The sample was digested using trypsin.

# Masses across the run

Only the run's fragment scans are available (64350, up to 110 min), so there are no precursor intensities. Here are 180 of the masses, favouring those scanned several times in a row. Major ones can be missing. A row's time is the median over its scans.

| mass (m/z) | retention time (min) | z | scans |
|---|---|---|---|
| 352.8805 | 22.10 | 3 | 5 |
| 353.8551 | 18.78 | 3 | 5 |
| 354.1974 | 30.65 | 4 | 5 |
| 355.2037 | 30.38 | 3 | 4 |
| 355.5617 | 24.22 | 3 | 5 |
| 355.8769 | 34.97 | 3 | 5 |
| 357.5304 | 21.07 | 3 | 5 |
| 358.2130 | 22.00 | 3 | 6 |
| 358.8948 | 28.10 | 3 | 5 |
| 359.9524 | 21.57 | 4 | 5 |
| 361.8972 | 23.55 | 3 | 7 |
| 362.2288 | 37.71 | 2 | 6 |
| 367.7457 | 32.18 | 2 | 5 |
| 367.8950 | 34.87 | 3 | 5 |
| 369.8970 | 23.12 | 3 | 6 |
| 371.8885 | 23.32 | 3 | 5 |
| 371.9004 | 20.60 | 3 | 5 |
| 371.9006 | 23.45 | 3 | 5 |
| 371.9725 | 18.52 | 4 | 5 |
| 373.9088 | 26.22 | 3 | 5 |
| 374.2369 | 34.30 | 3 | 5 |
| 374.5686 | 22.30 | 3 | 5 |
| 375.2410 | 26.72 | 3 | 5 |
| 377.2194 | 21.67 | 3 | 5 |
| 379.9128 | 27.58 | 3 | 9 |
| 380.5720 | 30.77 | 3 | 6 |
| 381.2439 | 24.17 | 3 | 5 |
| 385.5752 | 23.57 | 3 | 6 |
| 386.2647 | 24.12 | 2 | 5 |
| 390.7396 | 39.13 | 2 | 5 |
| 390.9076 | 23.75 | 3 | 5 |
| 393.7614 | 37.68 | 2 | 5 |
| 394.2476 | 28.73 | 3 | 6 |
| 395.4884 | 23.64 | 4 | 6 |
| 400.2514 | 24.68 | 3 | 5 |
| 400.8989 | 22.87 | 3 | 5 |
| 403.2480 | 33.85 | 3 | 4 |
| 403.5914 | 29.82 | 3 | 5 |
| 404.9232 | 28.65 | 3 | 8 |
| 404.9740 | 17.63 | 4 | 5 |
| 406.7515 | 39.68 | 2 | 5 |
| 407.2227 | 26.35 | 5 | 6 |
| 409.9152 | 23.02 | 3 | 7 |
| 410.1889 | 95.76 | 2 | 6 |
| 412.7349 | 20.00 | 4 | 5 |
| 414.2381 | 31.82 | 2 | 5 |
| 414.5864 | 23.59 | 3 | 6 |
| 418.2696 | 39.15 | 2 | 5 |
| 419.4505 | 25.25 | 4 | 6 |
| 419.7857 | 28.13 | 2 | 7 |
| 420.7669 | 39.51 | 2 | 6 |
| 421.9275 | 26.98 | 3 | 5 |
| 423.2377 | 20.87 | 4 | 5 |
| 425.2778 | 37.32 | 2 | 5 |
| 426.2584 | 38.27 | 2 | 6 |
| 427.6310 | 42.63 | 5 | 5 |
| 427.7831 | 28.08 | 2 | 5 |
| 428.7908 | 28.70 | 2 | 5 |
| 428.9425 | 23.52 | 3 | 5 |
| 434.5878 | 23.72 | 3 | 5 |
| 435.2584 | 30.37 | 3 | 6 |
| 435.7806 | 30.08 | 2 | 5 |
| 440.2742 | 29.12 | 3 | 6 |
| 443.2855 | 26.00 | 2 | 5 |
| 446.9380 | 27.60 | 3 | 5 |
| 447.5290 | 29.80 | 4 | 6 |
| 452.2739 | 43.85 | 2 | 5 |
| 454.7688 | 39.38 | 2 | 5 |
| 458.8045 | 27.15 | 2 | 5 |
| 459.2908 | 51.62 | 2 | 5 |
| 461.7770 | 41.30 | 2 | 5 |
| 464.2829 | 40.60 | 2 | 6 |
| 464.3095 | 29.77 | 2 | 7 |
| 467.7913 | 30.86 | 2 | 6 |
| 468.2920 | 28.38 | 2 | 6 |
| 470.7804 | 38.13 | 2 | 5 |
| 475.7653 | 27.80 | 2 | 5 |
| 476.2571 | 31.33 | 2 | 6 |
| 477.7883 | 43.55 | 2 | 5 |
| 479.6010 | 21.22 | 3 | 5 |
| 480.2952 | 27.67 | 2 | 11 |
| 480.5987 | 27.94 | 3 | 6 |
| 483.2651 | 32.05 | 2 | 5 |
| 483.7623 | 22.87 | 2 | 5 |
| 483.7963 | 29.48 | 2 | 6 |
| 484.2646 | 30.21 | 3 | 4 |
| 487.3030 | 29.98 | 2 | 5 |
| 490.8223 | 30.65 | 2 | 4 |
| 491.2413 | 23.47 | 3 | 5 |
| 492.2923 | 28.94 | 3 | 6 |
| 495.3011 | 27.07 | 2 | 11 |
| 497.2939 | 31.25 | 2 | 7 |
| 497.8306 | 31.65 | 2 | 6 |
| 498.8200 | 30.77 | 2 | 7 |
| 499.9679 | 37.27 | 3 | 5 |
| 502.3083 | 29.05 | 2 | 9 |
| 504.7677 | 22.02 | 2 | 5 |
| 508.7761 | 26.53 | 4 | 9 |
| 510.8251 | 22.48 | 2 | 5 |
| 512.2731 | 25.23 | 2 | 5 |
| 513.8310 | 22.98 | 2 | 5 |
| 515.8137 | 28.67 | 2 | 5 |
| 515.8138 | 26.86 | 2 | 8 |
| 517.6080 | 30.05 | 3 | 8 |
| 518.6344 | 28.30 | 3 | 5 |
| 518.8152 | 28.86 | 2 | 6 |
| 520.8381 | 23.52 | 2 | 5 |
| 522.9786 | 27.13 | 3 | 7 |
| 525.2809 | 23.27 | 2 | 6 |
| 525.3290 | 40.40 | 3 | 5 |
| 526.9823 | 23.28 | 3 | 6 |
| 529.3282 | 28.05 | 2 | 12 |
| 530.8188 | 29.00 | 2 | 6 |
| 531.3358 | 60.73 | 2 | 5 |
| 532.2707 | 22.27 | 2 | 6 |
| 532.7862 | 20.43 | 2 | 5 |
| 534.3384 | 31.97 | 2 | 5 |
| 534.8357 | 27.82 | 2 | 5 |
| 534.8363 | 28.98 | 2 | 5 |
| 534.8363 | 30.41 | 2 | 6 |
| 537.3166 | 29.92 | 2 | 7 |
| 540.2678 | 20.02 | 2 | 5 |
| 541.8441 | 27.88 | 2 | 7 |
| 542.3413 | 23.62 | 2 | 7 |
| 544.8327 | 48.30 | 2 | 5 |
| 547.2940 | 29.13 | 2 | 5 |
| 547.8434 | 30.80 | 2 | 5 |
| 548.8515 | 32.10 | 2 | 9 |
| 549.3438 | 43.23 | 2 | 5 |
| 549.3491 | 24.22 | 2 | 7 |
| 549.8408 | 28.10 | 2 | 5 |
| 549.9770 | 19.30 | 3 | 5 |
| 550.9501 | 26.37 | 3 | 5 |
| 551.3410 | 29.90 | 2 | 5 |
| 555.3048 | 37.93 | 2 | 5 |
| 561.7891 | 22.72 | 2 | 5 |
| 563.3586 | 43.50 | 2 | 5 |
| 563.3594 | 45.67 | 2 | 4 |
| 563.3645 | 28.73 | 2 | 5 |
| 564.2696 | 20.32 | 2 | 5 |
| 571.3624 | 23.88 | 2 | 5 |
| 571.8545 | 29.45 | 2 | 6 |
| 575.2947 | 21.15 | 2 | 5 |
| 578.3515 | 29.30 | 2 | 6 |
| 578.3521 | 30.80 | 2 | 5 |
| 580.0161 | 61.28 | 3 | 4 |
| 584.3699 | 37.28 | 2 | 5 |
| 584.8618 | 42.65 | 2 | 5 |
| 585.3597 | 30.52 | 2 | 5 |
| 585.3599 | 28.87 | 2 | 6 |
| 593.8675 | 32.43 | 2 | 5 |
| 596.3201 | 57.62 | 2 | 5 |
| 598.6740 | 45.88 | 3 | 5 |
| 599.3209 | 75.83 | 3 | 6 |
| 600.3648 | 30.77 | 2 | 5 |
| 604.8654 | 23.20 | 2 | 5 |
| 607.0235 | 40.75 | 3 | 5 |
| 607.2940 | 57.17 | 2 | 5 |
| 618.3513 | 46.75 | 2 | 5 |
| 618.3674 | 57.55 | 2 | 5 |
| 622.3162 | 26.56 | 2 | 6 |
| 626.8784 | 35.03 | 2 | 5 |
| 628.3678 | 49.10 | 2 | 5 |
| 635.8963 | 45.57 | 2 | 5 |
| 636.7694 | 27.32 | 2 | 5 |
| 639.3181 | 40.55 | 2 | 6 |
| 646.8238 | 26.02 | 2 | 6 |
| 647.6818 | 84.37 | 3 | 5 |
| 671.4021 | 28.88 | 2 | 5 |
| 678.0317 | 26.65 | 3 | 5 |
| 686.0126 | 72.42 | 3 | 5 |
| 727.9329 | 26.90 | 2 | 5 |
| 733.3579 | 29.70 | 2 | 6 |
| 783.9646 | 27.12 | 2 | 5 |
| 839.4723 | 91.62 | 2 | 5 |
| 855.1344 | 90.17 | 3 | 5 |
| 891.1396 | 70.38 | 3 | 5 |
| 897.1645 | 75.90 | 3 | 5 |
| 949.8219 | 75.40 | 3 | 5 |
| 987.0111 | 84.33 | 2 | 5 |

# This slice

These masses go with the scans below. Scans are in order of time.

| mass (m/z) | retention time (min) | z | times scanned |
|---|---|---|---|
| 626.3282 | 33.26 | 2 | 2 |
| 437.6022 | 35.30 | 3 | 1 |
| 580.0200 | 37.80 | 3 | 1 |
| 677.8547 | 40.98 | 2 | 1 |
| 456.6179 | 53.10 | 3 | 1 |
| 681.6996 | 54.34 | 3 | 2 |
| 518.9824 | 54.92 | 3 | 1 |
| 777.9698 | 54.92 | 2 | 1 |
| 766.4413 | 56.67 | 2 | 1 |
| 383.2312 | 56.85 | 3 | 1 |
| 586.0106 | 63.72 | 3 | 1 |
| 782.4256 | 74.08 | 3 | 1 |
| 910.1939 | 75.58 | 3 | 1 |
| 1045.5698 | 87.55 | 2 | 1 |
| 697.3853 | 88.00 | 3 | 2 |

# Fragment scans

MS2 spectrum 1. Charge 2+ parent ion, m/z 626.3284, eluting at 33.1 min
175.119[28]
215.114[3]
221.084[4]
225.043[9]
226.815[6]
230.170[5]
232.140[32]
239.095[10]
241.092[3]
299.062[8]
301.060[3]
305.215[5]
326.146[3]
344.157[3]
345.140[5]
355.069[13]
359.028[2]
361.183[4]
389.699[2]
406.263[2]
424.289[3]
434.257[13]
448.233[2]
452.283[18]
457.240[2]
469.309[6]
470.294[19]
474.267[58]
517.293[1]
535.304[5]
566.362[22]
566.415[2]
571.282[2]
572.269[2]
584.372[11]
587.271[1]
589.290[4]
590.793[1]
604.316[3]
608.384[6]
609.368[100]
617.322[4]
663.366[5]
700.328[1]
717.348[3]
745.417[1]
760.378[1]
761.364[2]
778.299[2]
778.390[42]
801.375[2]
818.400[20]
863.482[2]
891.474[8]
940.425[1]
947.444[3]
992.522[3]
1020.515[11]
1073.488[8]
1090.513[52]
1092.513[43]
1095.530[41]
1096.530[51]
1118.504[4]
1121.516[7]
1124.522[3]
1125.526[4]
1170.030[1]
Possible peptides:
1. [+304.2071]-ETQDLEGR (99%)
Interpreted peaks:
y1+: 175.12
y2-NH3+: 215.11
y2+: 232.14
tag ion: 305.22
y3-NH3+: 344.16
int(TQD): 345.14
y3+: 361.18
a1+: 406.26
b1+: 434.26
y4-NH3+: 457.24
y4+: 474.27
b2-H2O+: 517.29
b2+: 535.30
y5-H2O+: 571.28
y5-NH3+: 572.27
y5+: 589.29
precursor-H2O++: 617.32
b3+: 663.37
y6-NH3+: 700.33
y6+: 717.35
b4-H2O+: 760.38
b4-NH3+: 761.36
b4+: 778.39
y7-NH3+: 801.38
y7+: 818.40
a5+: 863.48
b5+: 891.47
a6+: 992.52
b6+: 1020.52

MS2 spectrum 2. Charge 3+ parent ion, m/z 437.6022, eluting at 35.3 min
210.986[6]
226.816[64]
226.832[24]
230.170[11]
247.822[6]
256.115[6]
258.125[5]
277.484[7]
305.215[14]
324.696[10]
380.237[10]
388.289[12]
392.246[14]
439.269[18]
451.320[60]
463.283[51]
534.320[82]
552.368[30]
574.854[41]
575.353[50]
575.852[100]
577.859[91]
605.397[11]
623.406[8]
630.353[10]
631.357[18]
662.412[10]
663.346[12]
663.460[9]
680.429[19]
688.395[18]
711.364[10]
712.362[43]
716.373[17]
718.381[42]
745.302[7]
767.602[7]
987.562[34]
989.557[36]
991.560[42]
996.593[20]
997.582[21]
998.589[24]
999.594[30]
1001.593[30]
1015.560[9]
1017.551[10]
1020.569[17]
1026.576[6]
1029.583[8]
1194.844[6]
Possible peptides:
1. [+304.2071]-SAAPGATK[+304.2071] (99%)
Interpreted peaks:
tag ion: 305.22
y5-H2O++: 380.24
b1+: 392.25
y1+: 451.32
b2+: 463.28
b3+: 534.32
y2+: 552.37
y3-H2O+: 605.40
y3+: 623.41
y4-H2O+: 662.41
y4+: 680.43
b5+: 688.40

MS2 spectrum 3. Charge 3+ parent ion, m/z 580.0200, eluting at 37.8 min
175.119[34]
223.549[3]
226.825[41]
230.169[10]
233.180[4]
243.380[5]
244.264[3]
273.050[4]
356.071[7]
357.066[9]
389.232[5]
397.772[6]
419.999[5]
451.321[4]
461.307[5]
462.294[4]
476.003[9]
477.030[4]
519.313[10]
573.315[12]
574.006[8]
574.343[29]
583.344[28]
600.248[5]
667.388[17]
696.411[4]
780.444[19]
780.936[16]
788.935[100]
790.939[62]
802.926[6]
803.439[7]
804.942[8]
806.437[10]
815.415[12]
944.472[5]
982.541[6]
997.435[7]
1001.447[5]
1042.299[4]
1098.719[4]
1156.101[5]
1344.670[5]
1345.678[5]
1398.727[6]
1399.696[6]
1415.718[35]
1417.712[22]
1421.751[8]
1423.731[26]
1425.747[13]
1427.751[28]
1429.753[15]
Possible peptides: not identified

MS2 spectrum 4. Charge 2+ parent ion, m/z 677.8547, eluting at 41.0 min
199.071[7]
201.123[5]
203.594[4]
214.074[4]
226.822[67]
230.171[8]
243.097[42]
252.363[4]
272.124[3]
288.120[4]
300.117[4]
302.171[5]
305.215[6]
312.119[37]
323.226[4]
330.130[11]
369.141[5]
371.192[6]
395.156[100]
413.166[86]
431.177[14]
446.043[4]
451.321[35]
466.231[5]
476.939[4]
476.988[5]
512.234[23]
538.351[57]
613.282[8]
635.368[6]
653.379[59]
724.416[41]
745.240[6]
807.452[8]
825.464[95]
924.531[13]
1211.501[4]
Possible peptides:
1. [+42.0106]-AESTVTADSK[+304.2071] (99%)
Interpreted peaks:
int(TV): 201.12
b2+: 243.10
int(TAD): 288.12
int(TVT): 302.17
tag ion: 305.22
b3-H2O+: 312.12
b3+: 330.13
b4-H2O+: 413.17
b4+: 431.18
y1+: 451.32
b5-H2O+: 512.23
y2+: 538.35
b6-H2O+: 613.28
y3-H2O+: 635.37
y3+: 653.38
y4+: 724.42
y5-H2O+: 807.45
y5+: 825.46
y6+: 924.53

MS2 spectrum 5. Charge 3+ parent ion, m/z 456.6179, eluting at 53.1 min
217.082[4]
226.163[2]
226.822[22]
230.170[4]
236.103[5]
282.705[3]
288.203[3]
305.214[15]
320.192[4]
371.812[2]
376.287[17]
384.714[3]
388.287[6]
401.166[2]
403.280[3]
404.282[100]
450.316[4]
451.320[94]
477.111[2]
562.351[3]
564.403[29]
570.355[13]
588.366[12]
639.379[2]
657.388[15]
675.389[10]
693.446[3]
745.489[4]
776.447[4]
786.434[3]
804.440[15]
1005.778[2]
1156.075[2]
Possible peptides:
1. [+304.2071]-VPSSELK[+304.2071] (95%)
Interpreted peaks:
int(SE): 217.08
y1++: 226.16
y2++: 282.71
tag ion: 305.21
a1+: 376.29
int(PSSE): 401.17
b1+: 404.28
y1+: 451.32
y2+: 564.40
b3-H2O+: 570.36
b3+: 588.37
b4-H2O+: 657.39
y3+: 693.45
a5+: 776.45
b5-H2O+: 786.43
b5+: 804.44

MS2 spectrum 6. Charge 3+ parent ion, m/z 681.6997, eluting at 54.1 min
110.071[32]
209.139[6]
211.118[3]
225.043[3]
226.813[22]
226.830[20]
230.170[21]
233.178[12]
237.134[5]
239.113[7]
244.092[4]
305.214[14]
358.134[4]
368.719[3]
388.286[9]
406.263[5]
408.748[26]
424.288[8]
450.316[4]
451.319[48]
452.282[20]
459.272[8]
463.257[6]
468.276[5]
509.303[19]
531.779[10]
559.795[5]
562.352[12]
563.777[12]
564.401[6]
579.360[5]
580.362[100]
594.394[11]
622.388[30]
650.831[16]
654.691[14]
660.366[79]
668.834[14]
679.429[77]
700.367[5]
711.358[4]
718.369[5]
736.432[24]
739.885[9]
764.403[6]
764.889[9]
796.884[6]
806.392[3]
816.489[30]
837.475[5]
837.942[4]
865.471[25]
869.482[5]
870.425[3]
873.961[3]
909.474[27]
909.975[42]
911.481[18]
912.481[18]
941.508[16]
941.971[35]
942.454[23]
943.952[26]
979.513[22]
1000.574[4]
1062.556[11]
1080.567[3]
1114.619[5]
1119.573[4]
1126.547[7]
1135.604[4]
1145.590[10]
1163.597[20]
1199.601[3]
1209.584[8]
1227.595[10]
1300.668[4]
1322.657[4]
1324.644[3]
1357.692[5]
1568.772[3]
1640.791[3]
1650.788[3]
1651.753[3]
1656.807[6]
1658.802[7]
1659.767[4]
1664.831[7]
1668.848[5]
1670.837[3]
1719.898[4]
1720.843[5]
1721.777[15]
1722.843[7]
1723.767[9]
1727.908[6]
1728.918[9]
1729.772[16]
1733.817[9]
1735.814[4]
Possible peptides:
1. [+304.2071]-FGINENM[+15.9949]THVEK[+304.2071] (99%)
Interpreted peaks:
H immonium: 110.07
int(HV-CO): 209.14
int(TH-CO): 211.12
int(HV): 237.13
int(TH): 239.11
int(NE): 244.09
tag ion: 305.21
int(NEN): 358.13
y4++: 408.75
a1+: 424.29
y1+: 451.32
b1+: 452.28
y5++: 459.27
b2+: 509.30
y2-H2O+: 562.35
y2+: 580.36
a3+: 594.39
b3+: 622.39
precursor-CH4SO+++: 660.37
y3+: 679.43
y9++: 711.36
b4+: 736.43
b11++: 796.88
y4+: 816.49
a5+: 837.48
b5+: 865.47
b6+: 979.51
y6-CH4SO+: 1000.57
b7-CH4SO+: 1062.56
y7-CH4SO+: 1114.62
b7+: 1126.55
b8-CH4SO+: 1163.60
a8+: 1199.60
b8-H2O+: 1209.58
b8+: 1227.60

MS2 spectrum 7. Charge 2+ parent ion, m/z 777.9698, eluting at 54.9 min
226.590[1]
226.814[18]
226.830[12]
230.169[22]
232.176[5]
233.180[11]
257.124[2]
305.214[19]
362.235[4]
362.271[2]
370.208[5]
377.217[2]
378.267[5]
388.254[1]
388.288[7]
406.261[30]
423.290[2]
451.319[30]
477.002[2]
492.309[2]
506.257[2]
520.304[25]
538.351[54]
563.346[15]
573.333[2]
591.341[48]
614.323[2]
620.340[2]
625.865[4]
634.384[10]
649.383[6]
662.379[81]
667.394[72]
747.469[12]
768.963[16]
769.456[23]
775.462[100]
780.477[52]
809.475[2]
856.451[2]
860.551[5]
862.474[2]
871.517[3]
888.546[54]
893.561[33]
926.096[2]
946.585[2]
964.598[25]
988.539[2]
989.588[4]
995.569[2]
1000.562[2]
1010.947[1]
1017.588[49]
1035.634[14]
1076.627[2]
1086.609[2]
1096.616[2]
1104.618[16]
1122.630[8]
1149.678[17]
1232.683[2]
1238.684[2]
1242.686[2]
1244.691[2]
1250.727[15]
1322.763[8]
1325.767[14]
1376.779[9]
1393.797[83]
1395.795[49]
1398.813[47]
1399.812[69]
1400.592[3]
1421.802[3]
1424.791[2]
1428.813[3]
Possible peptides:
1. [+304.2071]-TNAALIESK[+304.2071] (99%)
Interpreted peaks:
int(NAA): 257.12
tag ion: 305.21
int(NAAL): 370.21
a1+: 378.27
b1+: 406.26
y1+: 451.32
a2+: 492.31
b2+: 520.30
y2+: 538.35
a3+: 563.35
b3-H2O+: 573.33
b3+: 591.34
a4+: 634.38
y3-H2O+: 649.38
b4+: 662.38
y3+: 667.39
a5+: 747.47
precursor-H2O++: 768.96
precursor-NH3++: 769.46
b5+: 775.46
y4+: 780.48
a6+: 860.55
b6-NH3+: 871.52
b6+: 888.55
y5+: 893.56
y6-H2O+: 946.59
y6+: 964.60
a7+: 989.59
b7-NH3+: 1000.56
b7+: 1017.59
y7+: 1035.63
a8+: 1076.63
b8-H2O+: 1086.61
b8+: 1104.62
y8+: 1149.68

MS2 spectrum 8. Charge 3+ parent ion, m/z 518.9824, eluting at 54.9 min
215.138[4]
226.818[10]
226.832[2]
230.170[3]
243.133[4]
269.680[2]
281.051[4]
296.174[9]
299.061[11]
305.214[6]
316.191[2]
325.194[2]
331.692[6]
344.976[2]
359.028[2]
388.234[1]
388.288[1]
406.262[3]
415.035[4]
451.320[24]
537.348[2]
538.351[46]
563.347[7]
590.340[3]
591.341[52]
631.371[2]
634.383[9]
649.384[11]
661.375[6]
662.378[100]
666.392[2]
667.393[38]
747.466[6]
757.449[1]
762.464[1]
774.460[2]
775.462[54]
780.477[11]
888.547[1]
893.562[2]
Same neutral mass as scan 7, at another charge and at about the same time. Shared peaks include scan 7's b4+, b5+, b6+, y1+, y2+, y3+, y4+ and y5+.
Possible peptides:
1. [+304.2071]-TNAALIESK[+304.2071] (99%)
Interpreted peaks:
int(IE-CO): 215.14
int(IE): 243.13
y2++: 269.68
tag ion: 305.21
y3-H2O++: 325.19
b1+: 406.26
y1+: 451.32
y2+: 538.35
a3+: 563.35
b3+: 591.34
a4+: 634.38
y3-H2O+: 649.38
b4+: 662.38
y3+: 667.39
a5+: 747.47
b5-H2O+: 757.45
y4-H2O+: 762.46
b5+: 775.46
y4+: 780.48
b6+: 888.55
y5+: 893.56

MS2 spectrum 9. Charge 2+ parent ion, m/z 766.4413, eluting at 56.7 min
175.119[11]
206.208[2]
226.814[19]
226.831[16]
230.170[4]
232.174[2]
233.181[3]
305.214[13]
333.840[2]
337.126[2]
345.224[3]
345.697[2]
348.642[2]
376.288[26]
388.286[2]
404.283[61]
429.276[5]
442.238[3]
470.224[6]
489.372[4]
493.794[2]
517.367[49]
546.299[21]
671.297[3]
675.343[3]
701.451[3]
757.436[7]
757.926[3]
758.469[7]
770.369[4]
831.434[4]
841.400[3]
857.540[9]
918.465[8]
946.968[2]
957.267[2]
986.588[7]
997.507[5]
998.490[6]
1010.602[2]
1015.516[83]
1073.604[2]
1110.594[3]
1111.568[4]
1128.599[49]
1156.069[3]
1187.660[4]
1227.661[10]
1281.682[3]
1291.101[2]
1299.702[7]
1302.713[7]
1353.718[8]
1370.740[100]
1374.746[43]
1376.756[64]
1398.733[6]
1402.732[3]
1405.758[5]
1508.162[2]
Possible peptides:
1. [+304.2071]-VLPSGVESNVAR (99%)
Interpreted peaks:
y1+: 175.12
tag ion: 305.21
y3+: 345.22
a1+: 376.29
b1+: 404.28
y4-NH3+: 442.24
int(PSGVE): 470.22
a2+: 489.37
b2+: 517.37
y5+: 546.30
y6+: 675.34
b4+: 701.45
precursor-H2O++: 757.44
precursor-NH3++: 757.93
b5+: 758.47
y8+: 831.43
b6+: 857.54
y9+: 918.47
b7+: 986.59
y10-H2O+: 997.51
y10-NH3+: 998.49
y10+: 1015.52
y11-H2O+: 1110.59
y11-NH3+: 1111.57
y11+: 1128.60
b9+: 1187.66

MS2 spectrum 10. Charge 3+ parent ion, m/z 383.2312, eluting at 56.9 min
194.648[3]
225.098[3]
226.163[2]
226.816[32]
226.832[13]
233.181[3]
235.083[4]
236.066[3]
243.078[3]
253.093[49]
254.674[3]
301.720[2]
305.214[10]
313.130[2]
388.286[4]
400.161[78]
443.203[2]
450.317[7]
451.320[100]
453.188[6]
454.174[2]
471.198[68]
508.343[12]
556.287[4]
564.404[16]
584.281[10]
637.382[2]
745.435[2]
Possible peptides:
1. DHFAILK[+304.2071] (98%)
Interpreted peaks:
a2+: 225.10
y1++: 226.16
b2-H2O+: 235.08
b2+: 253.09
tag ion: 305.21
b3+: 400.16
a4+: 443.20
y1+: 451.32
b4-H2O+: 453.19
b4+: 471.20
a5+: 556.29
y2+: 564.40
b5+: 584.28

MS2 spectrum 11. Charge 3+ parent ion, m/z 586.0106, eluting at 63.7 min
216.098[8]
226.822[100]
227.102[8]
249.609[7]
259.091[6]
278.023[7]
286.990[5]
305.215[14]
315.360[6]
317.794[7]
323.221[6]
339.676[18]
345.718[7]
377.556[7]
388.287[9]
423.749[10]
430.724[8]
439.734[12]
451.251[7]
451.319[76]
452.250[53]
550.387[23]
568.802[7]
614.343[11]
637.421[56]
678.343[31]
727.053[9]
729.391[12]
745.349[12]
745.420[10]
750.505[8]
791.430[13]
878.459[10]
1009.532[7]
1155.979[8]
Possible peptides:
1. [+304.2071]-M[+15.9949]PELSQISVK[+304.2071] (99%)
Interpreted peaks:
int(SQ): 216.10
int(PE): 227.10
tag ion: 305.22
y1+: 451.32
b1+: 452.25
y2+: 550.39
b3-CH4SO+: 614.34
y3+: 637.42
b3+: 678.34
y4+: 750.51
b4+: 791.43
b5+: 878.46

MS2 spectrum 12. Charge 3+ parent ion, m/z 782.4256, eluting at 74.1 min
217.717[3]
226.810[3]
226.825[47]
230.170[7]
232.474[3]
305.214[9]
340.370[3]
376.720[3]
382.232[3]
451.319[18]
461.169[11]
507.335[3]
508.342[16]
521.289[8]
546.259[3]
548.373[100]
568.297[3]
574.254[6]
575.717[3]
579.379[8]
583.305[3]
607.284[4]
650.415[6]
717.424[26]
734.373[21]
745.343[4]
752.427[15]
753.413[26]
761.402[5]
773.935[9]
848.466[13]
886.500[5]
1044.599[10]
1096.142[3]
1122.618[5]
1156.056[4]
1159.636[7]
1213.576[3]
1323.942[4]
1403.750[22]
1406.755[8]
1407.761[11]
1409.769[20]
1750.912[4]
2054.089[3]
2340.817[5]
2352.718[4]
Possible peptides:
1. [+304.2071]-YNGIPSM[+15.9949]EILGEAAAGK[+304.2071] (90%)
Interpreted peaks:
tag ion: 305.21
y1+: 451.32
y2+: 508.34
y3+: 579.38
y4+: 650.42
b4+: 752.43
y11+: 1409.77
Likely also present: [+304.2071]-TDVLDLTINTR/2 at m/z 782.95, with b2+ 521.29, y6+ 717.42, b5+ 848.47, y9+ 1044.60, y10+ 1159.64

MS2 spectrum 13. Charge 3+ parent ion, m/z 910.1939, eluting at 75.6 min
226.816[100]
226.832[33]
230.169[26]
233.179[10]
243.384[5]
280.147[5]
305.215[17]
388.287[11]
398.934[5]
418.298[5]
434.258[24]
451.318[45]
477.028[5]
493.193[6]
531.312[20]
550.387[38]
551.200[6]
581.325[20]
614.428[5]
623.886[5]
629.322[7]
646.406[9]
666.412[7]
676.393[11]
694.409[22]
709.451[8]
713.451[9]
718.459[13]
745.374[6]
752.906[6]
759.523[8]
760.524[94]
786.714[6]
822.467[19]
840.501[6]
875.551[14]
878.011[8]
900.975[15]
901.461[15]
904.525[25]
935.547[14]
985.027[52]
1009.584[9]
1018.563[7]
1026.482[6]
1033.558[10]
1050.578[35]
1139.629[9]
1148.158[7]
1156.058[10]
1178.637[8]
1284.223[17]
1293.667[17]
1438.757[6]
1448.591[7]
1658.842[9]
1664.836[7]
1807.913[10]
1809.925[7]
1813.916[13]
Possible peptides:
1. [+304.2071]-EFLQLDQDQK[+304.2071]DPIVK[+304.2071] (99%)
Interpreted peaks:
tag ion: 305.22
b1+: 434.26
y1+: 451.32
y2+: 550.39
b2+: 581.33
a3+: 666.41
b3-H2O+: 676.39
b3+: 694.41
y7-H2O++: 709.45
y7++: 718.46
y4+: 760.52
b4+: 822.47
y5+: 875.55
precursor-NH3+++: 904.53
b5+: 935.55
b11++: 985.03
b12++: 1033.56
b6+: 1050.58
b14++: 1139.63
y14++: 1148.16
b7+: 1178.64
b8+: 1293.67

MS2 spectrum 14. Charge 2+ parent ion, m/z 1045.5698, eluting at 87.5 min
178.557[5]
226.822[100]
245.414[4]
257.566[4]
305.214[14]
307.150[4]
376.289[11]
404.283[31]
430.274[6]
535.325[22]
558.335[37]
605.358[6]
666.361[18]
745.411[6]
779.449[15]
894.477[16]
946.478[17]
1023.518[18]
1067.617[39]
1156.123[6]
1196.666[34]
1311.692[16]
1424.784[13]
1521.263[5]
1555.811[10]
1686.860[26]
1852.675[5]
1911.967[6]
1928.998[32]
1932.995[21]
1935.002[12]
Possible peptides:
1. [+304.2071]-VMMIDEPAILDQAIAR (99%)
Interpreted peaks:
tag ion: 305.21
a1+: 376.29
b1+: 404.28
y4+: 430.27
b2+: 535.33
y5+: 558.34
b3+: 666.36
b4+: 779.45
b5+: 894.48
b6+: 1023.52
y10+: 1067.62
y11+: 1196.67
y12+: 1311.69
y13+: 1424.78
y14+: 1555.81
y15+: 1686.86

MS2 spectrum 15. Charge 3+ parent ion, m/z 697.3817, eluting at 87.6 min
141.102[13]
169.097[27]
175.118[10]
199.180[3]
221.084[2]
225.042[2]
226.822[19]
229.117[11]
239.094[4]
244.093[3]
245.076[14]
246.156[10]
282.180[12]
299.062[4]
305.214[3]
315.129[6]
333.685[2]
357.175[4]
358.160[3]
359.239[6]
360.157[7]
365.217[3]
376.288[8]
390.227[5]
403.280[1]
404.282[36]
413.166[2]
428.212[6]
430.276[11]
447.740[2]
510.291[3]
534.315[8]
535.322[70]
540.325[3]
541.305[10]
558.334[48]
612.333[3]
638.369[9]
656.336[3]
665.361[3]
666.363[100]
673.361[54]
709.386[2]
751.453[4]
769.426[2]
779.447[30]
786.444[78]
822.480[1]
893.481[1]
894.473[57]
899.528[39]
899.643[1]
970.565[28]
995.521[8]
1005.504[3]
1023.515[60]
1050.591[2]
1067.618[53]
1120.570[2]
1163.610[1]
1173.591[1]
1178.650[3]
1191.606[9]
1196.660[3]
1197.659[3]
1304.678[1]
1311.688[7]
Same neutral mass as scan 14, in a different charge state and at about the same time. Shared peaks include scan 14's b4+, b5+, b6+, y4+, y5+, y10+, y11+ and y12+.
Possible peptides:
1. [+304.2071]-VMMIDEPAILDQAIAR (99%)
Interpreted peaks:
int(PA-CO): 141.10
int(PA): 169.10
y1+: 175.12
int(ID): 229.12
int(DQ): 244.09
int(DE): 245.08
y2+: 246.16
int(PAI): 282.18
tag ion: 305.21
int(DQA): 315.13
int(LDQ): 357.18
int(IDE): 358.16
y3+: 359.24
int(MID): 360.16
a1+: 376.29
b1+: 404.28
int(DEPA): 413.17
int(LDQA): 428.21
y4+: 430.28
int(PAILD): 510.29
y10++: 534.32
b2+: 535.32
y5-NH3+: 541.31
y5+: 558.33
a3+: 638.37
b3+: 666.36
y6+: 673.36
a4+: 751.45
y7-NH3+: 769.43
b4+: 779.45
y7+: 786.44
b5+: 894.47
y8+: 899.53
y9+: 970.57
a6+: 995.52
b6-H2O+: 1005.50
b6+: 1023.52
y10-NH3+: 1050.59
y10+: 1067.62
b7+: 1120.57
a8+: 1163.61
b8-H2O+: 1173.59
y11-H2O+: 1178.65
b8+: 1191.61
y11+: 1196.66
y11+ 13C: 1197.66
b9+: 1304.68
y12+: 1311.69

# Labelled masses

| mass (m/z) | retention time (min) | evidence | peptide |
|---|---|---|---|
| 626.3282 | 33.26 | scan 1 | [+304.2071]-ETQDLEGR |
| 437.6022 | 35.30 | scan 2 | [+304.2071]-SAAPGATK[+304.2071] |
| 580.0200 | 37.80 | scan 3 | unassigned |
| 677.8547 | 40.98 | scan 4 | [+42.0106]-AESTVTADSK[+304.2071] |
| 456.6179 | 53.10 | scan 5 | [+304.2071]-VPSSELK[+304.2071] |
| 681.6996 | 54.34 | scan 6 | [+304.2071]-FGINENM[+15.9949]THVEK[+304.2071] |
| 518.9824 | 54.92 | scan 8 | [+304.2071]-TNAALIESK[+304.2071] |
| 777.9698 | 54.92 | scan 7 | [+304.2071]-TNAALIESK[+304.2071] |
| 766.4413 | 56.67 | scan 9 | [+304.2071]-VLPSGVESNVAR |
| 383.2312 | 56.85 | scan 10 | DHFAILK[+304.2071] |
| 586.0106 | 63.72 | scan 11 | [+304.2071]-M[+15.9949]PELSQISVK[+304.2071] |
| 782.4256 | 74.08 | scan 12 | [+304.2071]-YNGIPSM[+15.9949]EILGEAAAGK[+304.2071] |
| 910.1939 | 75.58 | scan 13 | [+304.2071]-EFLQLDQDQK[+304.2071]DPIVK[+304.2071] |
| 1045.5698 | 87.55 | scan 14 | [+304.2071]-VMMIDEPAILDQAIAR |
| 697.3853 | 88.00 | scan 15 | [+304.2071]-VMMIDEPAILDQAIAR |